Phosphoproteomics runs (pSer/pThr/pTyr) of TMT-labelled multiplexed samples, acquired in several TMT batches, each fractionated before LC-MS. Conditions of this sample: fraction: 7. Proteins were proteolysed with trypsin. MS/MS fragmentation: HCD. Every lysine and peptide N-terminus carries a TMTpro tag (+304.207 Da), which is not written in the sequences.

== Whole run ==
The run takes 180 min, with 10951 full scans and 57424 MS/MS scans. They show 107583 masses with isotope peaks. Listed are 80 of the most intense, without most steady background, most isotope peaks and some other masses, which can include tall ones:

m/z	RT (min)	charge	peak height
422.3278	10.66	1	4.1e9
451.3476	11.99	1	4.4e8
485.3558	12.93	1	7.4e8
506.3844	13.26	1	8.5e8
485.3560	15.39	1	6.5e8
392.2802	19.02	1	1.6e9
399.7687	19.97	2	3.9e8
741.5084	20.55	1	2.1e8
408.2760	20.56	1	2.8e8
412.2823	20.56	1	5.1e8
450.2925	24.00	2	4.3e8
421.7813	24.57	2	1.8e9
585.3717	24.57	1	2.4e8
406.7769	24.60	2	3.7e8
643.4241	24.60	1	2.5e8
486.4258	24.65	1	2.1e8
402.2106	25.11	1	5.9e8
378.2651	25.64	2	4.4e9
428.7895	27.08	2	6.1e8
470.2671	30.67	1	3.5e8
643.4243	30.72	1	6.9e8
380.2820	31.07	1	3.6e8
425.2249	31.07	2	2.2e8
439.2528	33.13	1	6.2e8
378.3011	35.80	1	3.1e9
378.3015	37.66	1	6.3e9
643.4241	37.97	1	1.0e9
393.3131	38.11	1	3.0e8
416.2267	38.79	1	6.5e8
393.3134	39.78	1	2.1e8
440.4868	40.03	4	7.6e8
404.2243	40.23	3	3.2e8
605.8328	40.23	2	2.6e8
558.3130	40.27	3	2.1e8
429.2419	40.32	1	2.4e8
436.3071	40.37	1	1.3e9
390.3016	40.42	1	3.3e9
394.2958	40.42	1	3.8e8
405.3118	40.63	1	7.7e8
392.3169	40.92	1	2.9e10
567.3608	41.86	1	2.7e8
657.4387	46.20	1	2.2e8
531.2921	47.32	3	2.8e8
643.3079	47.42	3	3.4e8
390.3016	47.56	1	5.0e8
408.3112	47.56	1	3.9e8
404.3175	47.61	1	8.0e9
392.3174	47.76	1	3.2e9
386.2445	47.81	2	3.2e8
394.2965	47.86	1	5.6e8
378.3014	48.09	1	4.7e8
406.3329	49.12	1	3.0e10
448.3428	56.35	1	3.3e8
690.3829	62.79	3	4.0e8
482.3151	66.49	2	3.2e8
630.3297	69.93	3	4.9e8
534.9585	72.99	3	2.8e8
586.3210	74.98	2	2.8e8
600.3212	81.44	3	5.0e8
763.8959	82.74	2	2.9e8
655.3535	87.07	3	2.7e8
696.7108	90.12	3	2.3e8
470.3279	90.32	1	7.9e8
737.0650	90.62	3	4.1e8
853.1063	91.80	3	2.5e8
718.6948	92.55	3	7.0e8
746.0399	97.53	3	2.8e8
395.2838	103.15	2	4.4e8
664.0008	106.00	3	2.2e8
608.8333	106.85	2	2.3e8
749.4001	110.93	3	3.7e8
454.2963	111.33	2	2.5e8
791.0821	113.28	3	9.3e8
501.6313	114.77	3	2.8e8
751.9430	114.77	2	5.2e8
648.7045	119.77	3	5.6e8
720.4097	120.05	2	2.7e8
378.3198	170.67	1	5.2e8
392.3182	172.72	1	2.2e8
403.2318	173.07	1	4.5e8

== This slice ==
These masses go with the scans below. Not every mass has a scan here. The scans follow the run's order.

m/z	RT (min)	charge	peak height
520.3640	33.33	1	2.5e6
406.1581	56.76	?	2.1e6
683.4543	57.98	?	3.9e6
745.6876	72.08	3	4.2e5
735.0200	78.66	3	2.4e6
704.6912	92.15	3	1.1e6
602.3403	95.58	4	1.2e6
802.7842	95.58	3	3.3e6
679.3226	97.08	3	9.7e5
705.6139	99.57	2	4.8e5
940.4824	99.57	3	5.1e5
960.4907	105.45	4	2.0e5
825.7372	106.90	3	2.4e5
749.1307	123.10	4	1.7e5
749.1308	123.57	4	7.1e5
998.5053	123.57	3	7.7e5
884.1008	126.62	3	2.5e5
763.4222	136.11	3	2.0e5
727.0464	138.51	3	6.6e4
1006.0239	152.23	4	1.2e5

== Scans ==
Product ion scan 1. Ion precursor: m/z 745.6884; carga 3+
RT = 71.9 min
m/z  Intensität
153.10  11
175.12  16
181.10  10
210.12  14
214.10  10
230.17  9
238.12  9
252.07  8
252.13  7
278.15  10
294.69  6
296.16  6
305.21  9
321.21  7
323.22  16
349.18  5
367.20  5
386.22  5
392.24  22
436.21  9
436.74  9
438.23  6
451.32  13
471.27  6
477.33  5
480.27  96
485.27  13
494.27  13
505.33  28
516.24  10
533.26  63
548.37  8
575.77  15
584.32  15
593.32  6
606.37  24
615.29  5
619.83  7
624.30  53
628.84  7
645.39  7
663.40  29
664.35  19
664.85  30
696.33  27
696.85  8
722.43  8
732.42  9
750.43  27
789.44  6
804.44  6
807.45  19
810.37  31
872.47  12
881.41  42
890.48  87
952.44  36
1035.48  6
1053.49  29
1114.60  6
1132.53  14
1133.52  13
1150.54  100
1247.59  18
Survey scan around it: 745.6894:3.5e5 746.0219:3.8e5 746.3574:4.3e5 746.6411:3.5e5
Fragment annotation: y1 (175.12), y3 (349.18), y4 (436.21), y5 (533.26), y6 (696.33), y7 (810.37), y8 (881.41), y9 (952.44), y10 (1053.49), y11 (1150.54), y11^2 (575.77), y12 (1247.59), y12^2 (624.30), b1 (392.24), b2 (505.33), b3 (606.37), b4 (663.40), b5 (750.43), b6 (807.45), y5-17 (516.24), y10-18 (1035.48), y11-18 (1132.53), y11-17 (1133.52), y12-18^2 (615.29), b4-18 (645.39), b5-18 (732.42), b6-18 (789.44), b7-98 (890.48), a2 (477.33), a5 (722.43), int(PPT-18) (278.15), int(PPT) (296.16), int(PPTA) (367.20), int(PPTAA) (438.23), cleaved tag (305.21)
Proposed peptide: SLTGSGT(ph)PPTAANYPSSSR
Est. probability: 0.99

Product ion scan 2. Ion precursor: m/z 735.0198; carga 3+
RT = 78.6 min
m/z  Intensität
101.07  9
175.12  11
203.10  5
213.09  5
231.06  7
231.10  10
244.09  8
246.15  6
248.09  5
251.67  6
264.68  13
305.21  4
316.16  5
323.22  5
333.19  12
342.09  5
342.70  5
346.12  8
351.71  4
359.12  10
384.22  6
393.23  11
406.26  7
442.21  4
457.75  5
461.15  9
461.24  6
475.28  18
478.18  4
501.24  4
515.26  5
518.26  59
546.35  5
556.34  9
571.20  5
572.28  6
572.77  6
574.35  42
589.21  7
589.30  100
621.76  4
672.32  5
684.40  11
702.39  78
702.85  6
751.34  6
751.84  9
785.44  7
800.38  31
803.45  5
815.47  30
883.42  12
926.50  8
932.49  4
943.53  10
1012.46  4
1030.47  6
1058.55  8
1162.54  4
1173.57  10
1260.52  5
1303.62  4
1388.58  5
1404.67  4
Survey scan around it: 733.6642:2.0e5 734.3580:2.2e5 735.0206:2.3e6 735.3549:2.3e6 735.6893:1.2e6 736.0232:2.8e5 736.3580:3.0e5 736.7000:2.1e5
Fragment annotation: y1 (175.12), y2 (246.15), y3 (333.19), y4 (461.24), y5 (518.26), y6 (589.30), y7 (702.39), y8 (815.47), y9 (943.53), y10 (1058.55), y11 (1173.57), b1 (406.26), b3 (672.32), b4 (800.38), b6 (1030.47), b8 (1260.52), b9 (1388.58), y3-17 (316.16), y5-17 (501.24), y6-17 (572.28), y9-17 (926.50), b2-98 (475.28), b3-98 (574.35), b5-98 (803.45), b5-18 (883.42), b6-98 (932.49), b6-18 (1012.46), b8-98 (1162.54), int(TE-28) (203.10), int(TE-18) (213.09), int(DD) (231.06), int(TE) (231.10), int(DQ) (244.09), int(TED) (346.12), int(DDQ) (359.12), int(TEDD) (461.15), Q immonium (101.07), cleaved tag (305.21)
Proposed peptide: TS(ph)VQTEDDQLIAGQSAR
Est. probability: 0.98

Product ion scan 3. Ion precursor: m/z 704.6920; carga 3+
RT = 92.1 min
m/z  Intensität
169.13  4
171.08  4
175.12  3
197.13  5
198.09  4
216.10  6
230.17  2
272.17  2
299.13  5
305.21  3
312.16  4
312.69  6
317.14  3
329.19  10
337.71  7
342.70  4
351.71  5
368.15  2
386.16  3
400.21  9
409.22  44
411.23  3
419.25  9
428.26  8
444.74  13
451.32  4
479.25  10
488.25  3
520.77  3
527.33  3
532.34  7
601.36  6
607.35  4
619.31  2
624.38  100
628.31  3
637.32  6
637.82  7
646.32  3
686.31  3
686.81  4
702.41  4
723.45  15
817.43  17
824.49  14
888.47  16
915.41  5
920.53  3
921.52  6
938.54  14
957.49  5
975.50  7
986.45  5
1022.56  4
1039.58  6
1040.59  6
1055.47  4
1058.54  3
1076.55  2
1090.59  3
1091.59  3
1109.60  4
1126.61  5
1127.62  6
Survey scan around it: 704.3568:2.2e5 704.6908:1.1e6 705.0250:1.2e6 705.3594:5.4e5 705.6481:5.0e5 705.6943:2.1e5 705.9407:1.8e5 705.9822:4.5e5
Fragment annotation: y1 (175.12), y2 (272.17), y3 (329.19), y4 (428.26), y5 (527.33), y6 (624.38), y6^2 (312.69), y7 (723.45), y8 (824.49), y9 (938.54), y10 (1039.58), y11 (1126.61), b1 (419.25), b2 (532.34), b5 (915.41), b6 (986.45), y3-17 (312.16), y4-17 (411.23), y6-17 (607.35), y9-18 (920.53), y9-17 (921.52), y10-17 (1022.56), y11-17 (1109.60), b3-98 (601.36), b4-98 (702.41), b5-98 (817.43), b6-98 (888.47), b7-98 (975.50), b7-18 (1055.47), b8-98 (1076.55), int(VP-28) (169.13), int(VP) (197.13), int(TN-18) (198.09), int(TN) (216.10), int(TNT-18) (299.13), int(TNT) (317.14), cleaved tag (305.21), y10 isotope (1040.59), y11 isotope (1127.62)
Proposed peptide: NLS(ph)TDASTNTVPVVGPR
Est. probability: 0.90
Other possibilities: NLST(ph)DASTNTVPVVGPR 0.10
Same sequence; the site is what is uncertain.

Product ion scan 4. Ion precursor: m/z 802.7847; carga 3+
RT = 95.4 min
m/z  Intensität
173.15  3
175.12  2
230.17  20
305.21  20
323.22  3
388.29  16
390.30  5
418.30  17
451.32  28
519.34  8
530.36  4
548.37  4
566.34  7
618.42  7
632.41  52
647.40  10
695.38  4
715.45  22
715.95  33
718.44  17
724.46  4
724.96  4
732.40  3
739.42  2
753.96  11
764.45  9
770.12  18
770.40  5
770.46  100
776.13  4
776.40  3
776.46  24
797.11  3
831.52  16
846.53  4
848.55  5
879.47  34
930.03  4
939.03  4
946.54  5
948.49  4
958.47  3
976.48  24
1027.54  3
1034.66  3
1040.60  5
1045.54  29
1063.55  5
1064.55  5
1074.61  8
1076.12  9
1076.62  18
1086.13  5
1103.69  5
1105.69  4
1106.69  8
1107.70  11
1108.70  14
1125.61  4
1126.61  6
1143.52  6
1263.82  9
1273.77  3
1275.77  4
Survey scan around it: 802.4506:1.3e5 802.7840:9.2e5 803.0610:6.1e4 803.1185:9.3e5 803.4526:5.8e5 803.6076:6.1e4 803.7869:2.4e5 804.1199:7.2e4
Fragment annotation: y1 (451.32), y2 (566.34), y3 (695.38), y5 (879.47), y7 (1143.52), b1 (418.30), b2 (519.34), b3 (647.40), b4 (718.44), b5 (831.52), b6 (1263.82), b6^2 (632.41), y6-98 (948.49), y7-98 (1045.54), y8-98^2 (739.42), b8-98^2 (715.45), a1 (390.30), parent-98^3 (770.12), parent-17^3 (797.11), int(KP) (530.36), cleaved tag (305.21), b8-98^2 isotope (715.95)
Proposed peptide: LTQALKPS(ph)PSEDK
Est. probability: 0.99

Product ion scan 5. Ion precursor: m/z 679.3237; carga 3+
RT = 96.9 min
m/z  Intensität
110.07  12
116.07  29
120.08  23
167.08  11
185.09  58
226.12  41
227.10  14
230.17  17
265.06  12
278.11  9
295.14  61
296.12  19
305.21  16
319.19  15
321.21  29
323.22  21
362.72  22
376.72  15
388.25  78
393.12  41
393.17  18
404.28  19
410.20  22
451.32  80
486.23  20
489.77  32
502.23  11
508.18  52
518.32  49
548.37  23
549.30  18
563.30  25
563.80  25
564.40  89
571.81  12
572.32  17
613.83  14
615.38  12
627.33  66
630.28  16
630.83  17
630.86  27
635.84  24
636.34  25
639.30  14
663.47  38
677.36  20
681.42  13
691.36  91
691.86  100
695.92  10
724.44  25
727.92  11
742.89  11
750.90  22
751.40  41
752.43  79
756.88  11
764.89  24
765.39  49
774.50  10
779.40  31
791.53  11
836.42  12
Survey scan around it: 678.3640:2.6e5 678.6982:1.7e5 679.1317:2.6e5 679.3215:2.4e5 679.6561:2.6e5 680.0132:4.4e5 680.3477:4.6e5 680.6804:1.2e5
Fragment annotation: y1 (116.07), y4 (508.18), b1 (404.28), b2 (518.32), b3 (615.38), b4 (752.43), b4^2 (376.72), b6^2 (489.77), b7^2 (563.30), b8^2 (627.33), b9^2 (691.36), b10^2 (764.89), y2-98 (185.09), y2-18 (265.06), y3-18 (393.12), y4-98 (410.20), a4 (724.44), int(PEFQ) (502.23), int(PEFQQ) (630.28), H immonium (110.07), F immonium (120.08), cleaved tag (305.21), b7^2 isotope (563.80), b9^2 isotope (691.86)
Proposed peptide: VNPHPEFQQFPQS(ph)P
Est. probability: 0.95

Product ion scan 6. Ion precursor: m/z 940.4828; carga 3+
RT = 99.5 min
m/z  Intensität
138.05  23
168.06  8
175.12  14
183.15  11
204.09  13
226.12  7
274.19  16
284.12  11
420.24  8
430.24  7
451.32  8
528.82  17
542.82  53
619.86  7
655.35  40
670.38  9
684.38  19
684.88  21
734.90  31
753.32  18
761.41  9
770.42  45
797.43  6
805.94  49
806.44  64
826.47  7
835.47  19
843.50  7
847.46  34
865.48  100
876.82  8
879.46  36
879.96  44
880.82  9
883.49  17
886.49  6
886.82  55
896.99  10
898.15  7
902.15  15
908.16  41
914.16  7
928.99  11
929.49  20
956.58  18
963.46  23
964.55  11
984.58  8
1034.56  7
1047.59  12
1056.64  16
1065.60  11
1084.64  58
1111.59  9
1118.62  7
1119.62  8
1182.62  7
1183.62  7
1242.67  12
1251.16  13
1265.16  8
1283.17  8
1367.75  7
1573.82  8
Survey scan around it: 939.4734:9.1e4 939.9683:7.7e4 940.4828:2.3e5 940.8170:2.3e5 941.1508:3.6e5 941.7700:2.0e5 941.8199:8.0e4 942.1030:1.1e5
Fragment annotation: y1 (175.12), y2 (274.19), y6 (753.32), y8 (963.46), b1 (420.24), b5 (843.50), b6 (956.58), b7 (1084.64), b7^2 (542.82), b9^2 (619.86), b10 (1367.75), b10^2 (684.38), b11^2 (734.90), b12^2 (770.42), b13^2 (805.94), b14^2 (879.46), b15^2 (928.99), y4-98 (430.24), y6-98 (655.35), y8-98 (865.48), y9-98 (964.55), y10-98 (1111.59), y11-98 (1182.62), b5-17 (826.47), b12-18^2 (761.41), b13-17^2 (797.43), a7 (1056.64), int(QP) (226.12), int(PGE) (284.12), b10^2 isotope (684.88), b13^2 isotope (806.44), b14^2 isotope (879.96), b15^2 isotope (929.49), y11-98 isotope (1183.62)
Proposed peptide: DRAPVLQPGETAAM(ox)VPLPQSS(ph)VR
Est. probability: 0.70
Other possibilities: DRAPVLQPGETAAM(ox)VPLPQS(ph)SVR 0.30
Same sequence; the site is what is uncertain.

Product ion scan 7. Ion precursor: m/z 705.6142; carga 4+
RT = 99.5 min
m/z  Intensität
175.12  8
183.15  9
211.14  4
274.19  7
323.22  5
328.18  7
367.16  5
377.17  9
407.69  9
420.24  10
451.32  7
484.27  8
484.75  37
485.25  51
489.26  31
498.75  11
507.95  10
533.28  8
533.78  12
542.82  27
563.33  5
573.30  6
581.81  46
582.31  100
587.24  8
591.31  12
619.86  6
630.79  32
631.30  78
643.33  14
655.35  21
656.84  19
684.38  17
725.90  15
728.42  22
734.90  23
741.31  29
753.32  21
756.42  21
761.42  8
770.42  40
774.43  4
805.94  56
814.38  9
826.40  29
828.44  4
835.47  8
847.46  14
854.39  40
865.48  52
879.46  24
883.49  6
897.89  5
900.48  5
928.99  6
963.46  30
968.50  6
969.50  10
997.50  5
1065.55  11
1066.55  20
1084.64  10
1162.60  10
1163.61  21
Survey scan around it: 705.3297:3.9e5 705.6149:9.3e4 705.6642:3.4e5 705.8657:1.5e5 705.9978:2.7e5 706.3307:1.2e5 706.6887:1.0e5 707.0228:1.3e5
Fragment annotation: y1 (175.12), y2 (274.19), y6 (753.32), y6^2 (377.17), y8 (963.46), b1 (420.24), b7 (1084.64), b7^2 (542.82), b9^2 (619.86), b10^2 (684.38), b11^2 (734.90), b12^2 (770.42), b13^2 (805.94), b14^2 (879.46), b15^2 (928.99), y6-98 (655.35), y6-98^2 (328.18), y8-98 (865.48), b11-18^2 (725.90), b12-18^2 (761.42)
Proposed peptide: DRAPVLQPGETAAM(ox)VPLPQSS(ph)VR
Est. probability: 0.50
Other possibilities: DRAPVLQPGETAAM(ox)VPLPQS(ph)SVR 0.45
Same sequence; the site is what is uncertain.

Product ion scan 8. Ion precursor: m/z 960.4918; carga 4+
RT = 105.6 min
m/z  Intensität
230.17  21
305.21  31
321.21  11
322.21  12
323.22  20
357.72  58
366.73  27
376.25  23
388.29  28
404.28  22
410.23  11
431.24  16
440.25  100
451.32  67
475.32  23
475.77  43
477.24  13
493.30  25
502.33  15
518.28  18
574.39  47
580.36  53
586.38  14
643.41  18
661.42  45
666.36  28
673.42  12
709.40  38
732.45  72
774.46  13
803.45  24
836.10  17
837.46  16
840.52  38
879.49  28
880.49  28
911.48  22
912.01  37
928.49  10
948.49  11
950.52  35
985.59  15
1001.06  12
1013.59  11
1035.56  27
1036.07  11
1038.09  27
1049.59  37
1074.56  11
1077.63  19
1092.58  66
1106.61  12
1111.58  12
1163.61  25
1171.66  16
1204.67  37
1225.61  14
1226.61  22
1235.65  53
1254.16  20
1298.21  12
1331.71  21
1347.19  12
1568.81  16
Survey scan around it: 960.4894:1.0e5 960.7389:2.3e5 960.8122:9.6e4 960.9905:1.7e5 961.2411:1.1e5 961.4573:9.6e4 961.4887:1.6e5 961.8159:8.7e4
Fragment annotation: y1 (451.32), y2 (580.36), y3 (709.40), y4 (837.46), y6 (1035.56), y6^2 (518.28), y7 (1092.58), y8 (1163.61), y10 (1331.71), y10^2 (666.36), y17^2 (1225.61), b1 (404.28), b2 (475.32), b3 (574.39), b4 (661.42), b5 (732.45), b6 (879.49), b7 (950.52), b8 (1049.59), b9 (1106.61), b10 (1235.65), y4-18^2 (410.23), y7-18 (1074.56), y13-98 (1568.81), y14-98^2 (1001.06), b4-18 (643.41), b8-64 (985.59), b10-64 (1171.66), b16-98^2 (1038.09), b20-98^2 (1254.16), cleaved tag (305.21), b6 isotope (880.49)
Proposed peptide: VAVSAM(ox)AVGEPGLAS(ph)KPAS(ph)PAAGPTQEEK
Est. probability: 0.95

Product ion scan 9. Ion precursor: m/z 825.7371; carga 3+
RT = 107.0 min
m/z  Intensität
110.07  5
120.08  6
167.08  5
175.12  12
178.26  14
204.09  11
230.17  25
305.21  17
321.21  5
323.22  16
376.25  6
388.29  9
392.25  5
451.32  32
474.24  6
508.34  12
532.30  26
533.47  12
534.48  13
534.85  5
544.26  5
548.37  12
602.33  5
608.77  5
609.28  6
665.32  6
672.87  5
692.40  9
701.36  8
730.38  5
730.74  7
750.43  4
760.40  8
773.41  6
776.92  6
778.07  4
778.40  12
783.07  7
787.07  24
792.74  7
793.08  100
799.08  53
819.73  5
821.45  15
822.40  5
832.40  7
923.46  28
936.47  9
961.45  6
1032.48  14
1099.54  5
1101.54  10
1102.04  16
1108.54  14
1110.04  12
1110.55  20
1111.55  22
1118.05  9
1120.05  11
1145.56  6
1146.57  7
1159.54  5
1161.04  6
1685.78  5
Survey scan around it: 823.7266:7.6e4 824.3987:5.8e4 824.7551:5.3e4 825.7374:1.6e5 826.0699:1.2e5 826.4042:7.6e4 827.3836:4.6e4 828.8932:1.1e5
Fragment annotation: y1 (175.12), y4 (474.24), y6 (701.36), y7 (832.40), y8 (961.45), y9 (1032.48), y10 (1145.56), b6^2 (544.26), b7^2 (608.77), b8^2 (665.32), b9-98^2 (672.87), parent-98^3 (792.74), cleaved tag (305.21), b7^2 isotope (609.28), parent-98^3 isotope (793.08), y10 isotope (1146.57)
Proposed peptide: TRTS(ph)QEELLAEMVQGQNR selected as M+1
Est. probability: 0.35
Other possibilities: T(ph)RTSQEELLAEMVQGQNR selected as M+1 0.35; TRT(ph)SQEELLAEMVQGQNR selected as M+1 0.20
Same sequence; the site is what is uncertain.

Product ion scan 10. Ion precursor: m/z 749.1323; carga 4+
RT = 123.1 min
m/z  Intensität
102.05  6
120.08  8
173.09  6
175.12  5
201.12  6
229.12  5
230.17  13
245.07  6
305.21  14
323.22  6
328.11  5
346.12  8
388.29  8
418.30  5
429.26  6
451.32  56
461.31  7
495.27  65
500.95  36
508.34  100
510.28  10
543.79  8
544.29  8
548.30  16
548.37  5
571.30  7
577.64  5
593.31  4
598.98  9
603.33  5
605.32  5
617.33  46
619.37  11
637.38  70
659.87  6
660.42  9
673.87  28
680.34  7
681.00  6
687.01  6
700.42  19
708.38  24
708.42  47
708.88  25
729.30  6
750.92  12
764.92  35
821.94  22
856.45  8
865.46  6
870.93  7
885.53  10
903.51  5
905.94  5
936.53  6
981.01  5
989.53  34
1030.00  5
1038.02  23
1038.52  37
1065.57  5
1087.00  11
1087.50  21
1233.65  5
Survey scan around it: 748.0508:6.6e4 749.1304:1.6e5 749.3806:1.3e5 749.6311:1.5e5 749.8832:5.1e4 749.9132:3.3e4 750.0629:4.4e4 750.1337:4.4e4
Fragment annotation: y1 (451.32), y2 (508.34), y3 (637.38), y4 (708.42), y6 (936.53), y7 (1065.57), b1 (461.31), b7 (989.53), b7^2 (495.27), b8^2 (543.79), b9 (1233.65), b9^2 (617.33), b10^2 (673.87), b13^2 (870.93), b17^2 (1087.00), y3-18 (619.37), b11-98^2 (708.38), b12-98^2 (764.92), b13-98^2 (821.94), b14-98^2 (865.46), b17-98^2 (1038.02), int(DL-28) (201.12), int(DL) (229.12), int(ED) (245.07), int(TED-18) (328.11), int(TED) (346.12), E immonium (102.05), F immonium (120.08), cleaved tag (305.21), b8^2 isotope (544.29), b11-98^2 isotope (708.88), b17-98^2 isotope (1038.52), b17^2 isotope (1087.50)
Proposed peptide: RPAASSDPFLS(ph)LNSTEDLAEGK
Est. probability: 0.99

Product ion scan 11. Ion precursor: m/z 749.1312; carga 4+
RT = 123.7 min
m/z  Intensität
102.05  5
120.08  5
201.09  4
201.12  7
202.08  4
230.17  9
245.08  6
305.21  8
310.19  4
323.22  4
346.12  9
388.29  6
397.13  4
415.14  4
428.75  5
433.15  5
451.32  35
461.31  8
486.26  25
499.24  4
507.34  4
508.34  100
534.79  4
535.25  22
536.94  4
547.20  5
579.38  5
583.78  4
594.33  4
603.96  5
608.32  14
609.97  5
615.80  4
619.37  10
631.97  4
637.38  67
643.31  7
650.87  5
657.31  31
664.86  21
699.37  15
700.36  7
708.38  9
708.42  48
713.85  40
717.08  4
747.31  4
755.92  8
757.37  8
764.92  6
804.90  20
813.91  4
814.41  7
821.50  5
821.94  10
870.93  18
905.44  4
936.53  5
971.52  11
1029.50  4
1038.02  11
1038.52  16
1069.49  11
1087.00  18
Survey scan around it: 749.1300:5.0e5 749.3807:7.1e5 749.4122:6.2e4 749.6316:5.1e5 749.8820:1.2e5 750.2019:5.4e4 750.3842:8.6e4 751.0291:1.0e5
The same precursor as scan 10. A modification may sit on another residue here, which would move the fragments between the two sites. The peaks in common include scan 10's b1, b13^2, b17^2, y1, y2, y3, y4 and y6.
Fragment annotation: y1 (451.32), y2 (508.34), y3 (637.38), y4 (708.42), y5 (821.50), y6 (936.53), b1 (461.31), b7 (1069.49), b7^2 (535.25), b8^2 (583.78), b9^2 (657.31), b10^2 (713.85), b11^2 (757.37), b12^2 (813.91), b13^2 (870.93), b17^2 (1087.00), y3-18 (619.37), y3-18^2 (310.19), b6-98^2 (428.75), b7-98 (971.52), b7-98^2 (486.26), b8-98^2 (534.79), b9-98^2 (608.32), b10-98^2 (664.86), b11-98^2 (708.38), b12-98^2 (764.92), b12-18^2 (804.90), b13-98^2 (821.94), b14-18^2 (905.44), b17-98^2 (1038.02), int(AE) (201.09), int(LS) (201.12), int(NS) (202.08), int(ED) (245.08), int(TED) (346.12), int(STED) (433.15), E immonium (102.05), F immonium (120.08), cleaved tag (305.21), b12^2 isotope (814.41), b17-98^2 isotope (1038.52)
Proposed peptide: RPAAS(ph)SDPFLSLNSTEDLAEGK
Est. probability: 0.60
Other possibilities: RPAASS(ph)DPFLSLNSTEDLAEGK 0.40
Same sequence; the site is what is uncertain.

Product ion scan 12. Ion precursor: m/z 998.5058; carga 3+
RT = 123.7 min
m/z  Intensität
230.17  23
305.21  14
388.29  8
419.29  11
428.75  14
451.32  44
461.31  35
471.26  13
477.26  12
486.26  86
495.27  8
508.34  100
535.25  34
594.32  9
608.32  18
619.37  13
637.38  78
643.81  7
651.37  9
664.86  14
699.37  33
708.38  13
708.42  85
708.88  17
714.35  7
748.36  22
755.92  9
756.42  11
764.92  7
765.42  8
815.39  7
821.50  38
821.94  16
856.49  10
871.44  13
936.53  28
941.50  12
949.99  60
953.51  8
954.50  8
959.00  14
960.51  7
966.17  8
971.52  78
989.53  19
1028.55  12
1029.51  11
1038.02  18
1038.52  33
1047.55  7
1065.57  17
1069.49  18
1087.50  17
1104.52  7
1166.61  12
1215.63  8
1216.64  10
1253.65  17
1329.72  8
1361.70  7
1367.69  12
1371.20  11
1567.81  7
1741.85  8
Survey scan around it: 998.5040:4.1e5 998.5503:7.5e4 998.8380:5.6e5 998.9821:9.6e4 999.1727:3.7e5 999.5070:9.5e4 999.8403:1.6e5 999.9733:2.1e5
Same neutral mass as scan 10, in a different charge state. A modification may sit on another residue here, which would move the fragments between the two sites. The peaks in common include scan 10's b1, y1, y2, y3, y4, y6 and y7.
Fragment annotation: y1 (451.32), y2 (508.34), y3 (637.38), y4 (708.42), y5 (821.50), y6 (936.53), y7 (1065.57), y8 (1166.61), y9 (1253.65), y10 (1367.69), y12 (1567.81), b1 (461.31), b7 (1069.49), b7^2 (535.25), y3-18 (619.37), y7-18 (1047.55), y15-17^2 (954.50), b6-98 (856.49), b6-98^2 (428.75), b7-98 (971.52), b7-98^2 (486.26), b9-98 (1215.63), b9-98^2 (608.32), b10-98^2 (664.86), b11-98^2 (708.38), b11-18^2 (748.36), b12-98^2 (764.92), b13-98^2 (821.94), b17-98^2 (1038.02), cleaved tag (305.21), b11-98^2 isotope (708.88), b12-98^2 isotope (765.42), b17-98^2 isotope (1038.52), b9-98 isotope (1216.64)
Proposed peptide: RPAASS(ph)DPFLSLNSTEDLAEGK
Est. probability: 0.60
Other possibilities: RPAAS(ph)SDPFLSLNSTEDLAEGK 0.40
Same sequence; the site is what is uncertain.

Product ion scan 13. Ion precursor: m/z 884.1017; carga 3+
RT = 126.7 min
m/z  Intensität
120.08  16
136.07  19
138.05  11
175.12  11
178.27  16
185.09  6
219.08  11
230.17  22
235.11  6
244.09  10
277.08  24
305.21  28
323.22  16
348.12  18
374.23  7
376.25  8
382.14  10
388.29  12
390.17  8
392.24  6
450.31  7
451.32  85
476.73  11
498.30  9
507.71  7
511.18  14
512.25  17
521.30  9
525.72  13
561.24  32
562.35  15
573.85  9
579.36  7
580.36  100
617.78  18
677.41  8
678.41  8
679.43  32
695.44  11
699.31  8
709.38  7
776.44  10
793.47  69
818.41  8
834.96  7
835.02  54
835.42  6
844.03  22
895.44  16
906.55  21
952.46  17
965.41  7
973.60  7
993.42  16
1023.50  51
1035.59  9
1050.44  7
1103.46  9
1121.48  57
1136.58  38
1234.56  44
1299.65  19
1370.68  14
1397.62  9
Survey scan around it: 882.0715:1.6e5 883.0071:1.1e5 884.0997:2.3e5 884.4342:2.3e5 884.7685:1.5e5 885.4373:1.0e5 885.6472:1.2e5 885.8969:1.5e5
Fragment annotation: y1 (451.32), y2 (580.36), y3 (679.43), y4 (793.47), y5 (906.55), y6 (1035.59), b1 (392.24), b6 (993.42), b7 (1050.44), b8 (1121.48), b9 (1234.56), b10 (1397.62), y2-18 (562.35), y4-17 (776.44), b2-18 (521.30), b4-98 (709.38), b6-98 (895.44), b7-98 (952.46), b8-98 (1023.50), b8-18 (1103.46), b9-98 (1136.58), b10-98 (1299.65), b11-98 (1370.68), int(AM(ox)) (219.08), int(YA) (235.11), int(ADG) (244.09), int(M(ox)E) (277.08), int(AM(ox)E) (348.12), int(YAM(ox)) (382.14), int(M(ox)EI) (390.17), int(YAM(ox)E) (511.18), F immonium (120.08), Y immonium (136.07), cleaved tag (305.21)
Proposed peptide: SFS(ph)TADGAIYAM(ox)EINVEK
Est. probability: 0.50
Other possibilities: SFST(ph)ADGAIYAM(ox)EINVEK 0.25; S(ph)FSTADGAIYAM(ox)EINVEK 0.20
Same sequence; the site is what is uncertain.

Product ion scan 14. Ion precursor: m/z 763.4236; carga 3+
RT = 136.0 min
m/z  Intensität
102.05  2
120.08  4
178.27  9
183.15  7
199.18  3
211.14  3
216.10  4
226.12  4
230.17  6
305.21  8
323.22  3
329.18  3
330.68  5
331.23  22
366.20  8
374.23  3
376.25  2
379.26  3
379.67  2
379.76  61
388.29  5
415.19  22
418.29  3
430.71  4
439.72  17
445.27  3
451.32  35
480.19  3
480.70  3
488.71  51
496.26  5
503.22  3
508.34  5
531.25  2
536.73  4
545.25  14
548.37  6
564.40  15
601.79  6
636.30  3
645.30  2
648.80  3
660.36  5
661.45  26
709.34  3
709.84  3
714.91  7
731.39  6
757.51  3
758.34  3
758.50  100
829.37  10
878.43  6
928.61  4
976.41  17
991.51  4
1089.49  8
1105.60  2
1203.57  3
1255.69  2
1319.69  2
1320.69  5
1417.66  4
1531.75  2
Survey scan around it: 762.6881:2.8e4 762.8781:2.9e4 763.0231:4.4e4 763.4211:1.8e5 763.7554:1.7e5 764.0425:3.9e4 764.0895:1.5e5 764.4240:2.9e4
Fragment annotation: y1 (451.32), y2 (564.40), y3 (661.45), y3^2 (331.23), y4 (758.50), y4^2 (379.76), y6 (928.61), b1 (376.25), b4 (758.34), b5 (829.37), b6 (976.41), b7 (1089.49), b11 (1417.66), b2-98 (445.27), b4-98 (660.36), b5-98 (731.39), b6-98 (878.43), b7-98 (991.51), b11-98 (1319.69), int(LP-28) (183.15), int(LP) (211.14), int(TN) (216.10), int(ISAG) (329.18), cleaved tag (305.21)
Proposed peptide: AS(ph)TNAM(ox)LISAGLPPLK
Est. probability: 0.80
Other possibilities: AST(ph)NAM(ox)LISAGLPPLK 0.15
Same sequence; the site is what is uncertain.

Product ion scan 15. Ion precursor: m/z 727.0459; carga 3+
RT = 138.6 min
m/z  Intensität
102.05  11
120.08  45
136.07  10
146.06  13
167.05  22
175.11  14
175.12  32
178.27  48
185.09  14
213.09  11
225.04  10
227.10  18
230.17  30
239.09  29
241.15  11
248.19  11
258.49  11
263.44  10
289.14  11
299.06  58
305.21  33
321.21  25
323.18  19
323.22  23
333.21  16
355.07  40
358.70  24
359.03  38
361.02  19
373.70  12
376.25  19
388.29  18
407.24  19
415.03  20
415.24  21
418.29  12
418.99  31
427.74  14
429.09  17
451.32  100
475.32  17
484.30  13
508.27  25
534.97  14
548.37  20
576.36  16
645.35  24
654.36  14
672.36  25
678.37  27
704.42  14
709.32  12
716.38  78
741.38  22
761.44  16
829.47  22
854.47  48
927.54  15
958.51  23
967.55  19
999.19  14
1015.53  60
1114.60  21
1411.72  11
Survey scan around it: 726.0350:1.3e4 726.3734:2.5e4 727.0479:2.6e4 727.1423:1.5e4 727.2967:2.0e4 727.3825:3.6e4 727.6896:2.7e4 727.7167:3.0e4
Fragment annotation: y1 (175.12), y6 (672.36), b3 (645.35), b4 (716.38), b5 (829.47), b6 (958.51), b7 (1015.53), b8 (1114.60), y6-18 (654.36), y7-98 (741.38), y8-98 (854.47), y8-98^2 (427.74), y9-98 (967.55), E immonium (102.05), cleaved tag (305.21)
Proposed peptide: PQDALEGVILS(ph)PSLEAR
Est. probability: 0.95

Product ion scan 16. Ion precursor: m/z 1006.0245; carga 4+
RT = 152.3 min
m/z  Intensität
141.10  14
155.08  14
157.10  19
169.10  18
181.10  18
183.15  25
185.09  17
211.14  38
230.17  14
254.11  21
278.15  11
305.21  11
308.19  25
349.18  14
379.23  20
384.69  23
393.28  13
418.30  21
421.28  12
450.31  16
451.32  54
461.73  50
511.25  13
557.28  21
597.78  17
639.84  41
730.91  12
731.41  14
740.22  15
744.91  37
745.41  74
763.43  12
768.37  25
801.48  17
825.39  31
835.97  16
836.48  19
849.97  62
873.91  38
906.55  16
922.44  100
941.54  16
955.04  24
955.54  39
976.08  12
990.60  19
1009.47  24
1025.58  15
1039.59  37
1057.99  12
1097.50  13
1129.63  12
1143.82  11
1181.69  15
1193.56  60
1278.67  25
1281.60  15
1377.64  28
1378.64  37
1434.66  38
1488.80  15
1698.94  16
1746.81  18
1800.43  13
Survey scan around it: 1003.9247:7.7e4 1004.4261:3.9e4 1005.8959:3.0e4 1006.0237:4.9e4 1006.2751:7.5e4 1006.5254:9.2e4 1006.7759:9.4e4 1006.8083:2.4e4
Fragment annotation: y7 (557.28), y10 (768.37), y10^2 (384.69), y11 (825.39), y12 (922.44), y12^2 (461.73), y13 (1009.47), y15 (1193.56), y17 (1377.64), y18 (1434.66), y21 (1746.81), y21^2 (873.91), b1 (418.30), b8 (1278.67), b8^2 (639.84), b10 (1488.80), b10^2 (744.91), b12 (1698.94), b12^2 (849.97), b14^2 (955.04), b18-17^2 (1129.63), int(PA-28) (141.10), int(GP) (155.08), int(PS-28) (157.10), int(PA) (169.10), int(PL-28) (183.15), int(PS) (185.09), int(PL) (211.14), int(PLP) (308.19), int(PLPA) (379.23), int(PLPL) (421.28), int(PTPSQ) (511.25), cleaved tag (305.21), b14^2 isotope (955.54), y17 isotope (1378.64)
Proposed peptide: LRSEPT(ph)PLPLPLPLPAPTPSQGPSPSSPGPGGPGGGGGR
Est. probability: 0.75
Other possibilities: LRS(ph)EPTPLPLPLPLPAPTPSQGPSPSSPGPGGPGGGGGR 0.10
Same sequence; the site is what is uncertain.

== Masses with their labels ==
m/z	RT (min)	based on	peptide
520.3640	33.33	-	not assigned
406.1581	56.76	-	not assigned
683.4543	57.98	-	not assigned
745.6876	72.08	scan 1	SLTGSGT(ph)PPTAANYPSSSR
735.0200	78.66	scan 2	TS(ph)VQTEDDQLIAGQSAR
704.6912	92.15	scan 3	NLS(ph)TDASTNTVPVVGPR (site uncertain)
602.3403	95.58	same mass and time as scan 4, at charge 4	LTQALKPS(ph)PSEDK
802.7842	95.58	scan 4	LTQALKPS(ph)PSEDK
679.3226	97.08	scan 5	VNPHPEFQQFPQS(ph)P
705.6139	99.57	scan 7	DRAPVLQPGETAAM(ox)VPLPQSS(ph)VR (site uncertain)
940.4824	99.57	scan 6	DRAPVLQPGETAAM(ox)VPLPQSS(ph)VR (site uncertain)
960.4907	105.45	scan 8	VAVSAM(ox)AVGEPGLAS(ph)KPAS(ph)PAAGPTQEEK
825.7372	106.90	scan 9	TRTS(ph)QEELLAEMVQGQNR selected as M+1 (site uncertain)
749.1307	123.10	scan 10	RPAASSDPFLS(ph)LNSTEDLAEGK
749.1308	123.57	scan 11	RPAAS(ph)SDPFLSLNSTEDLAEGK (site uncertain)
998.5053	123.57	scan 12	RPAASS(ph)DPFLSLNSTEDLAEGK (site uncertain)
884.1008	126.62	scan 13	SFS(ph)TADGAIYAM(ox)EINVEK (site uncertain)
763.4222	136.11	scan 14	AS(ph)TNAM(ox)LISAGLPPLK (site uncertain)
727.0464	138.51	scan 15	PQDALEGVILS(ph)PSLEAR
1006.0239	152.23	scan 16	LRSEPT(ph)PLPLPLPLPAPTPSQGPSPSSPGPGGPGGGGGR (site uncertain)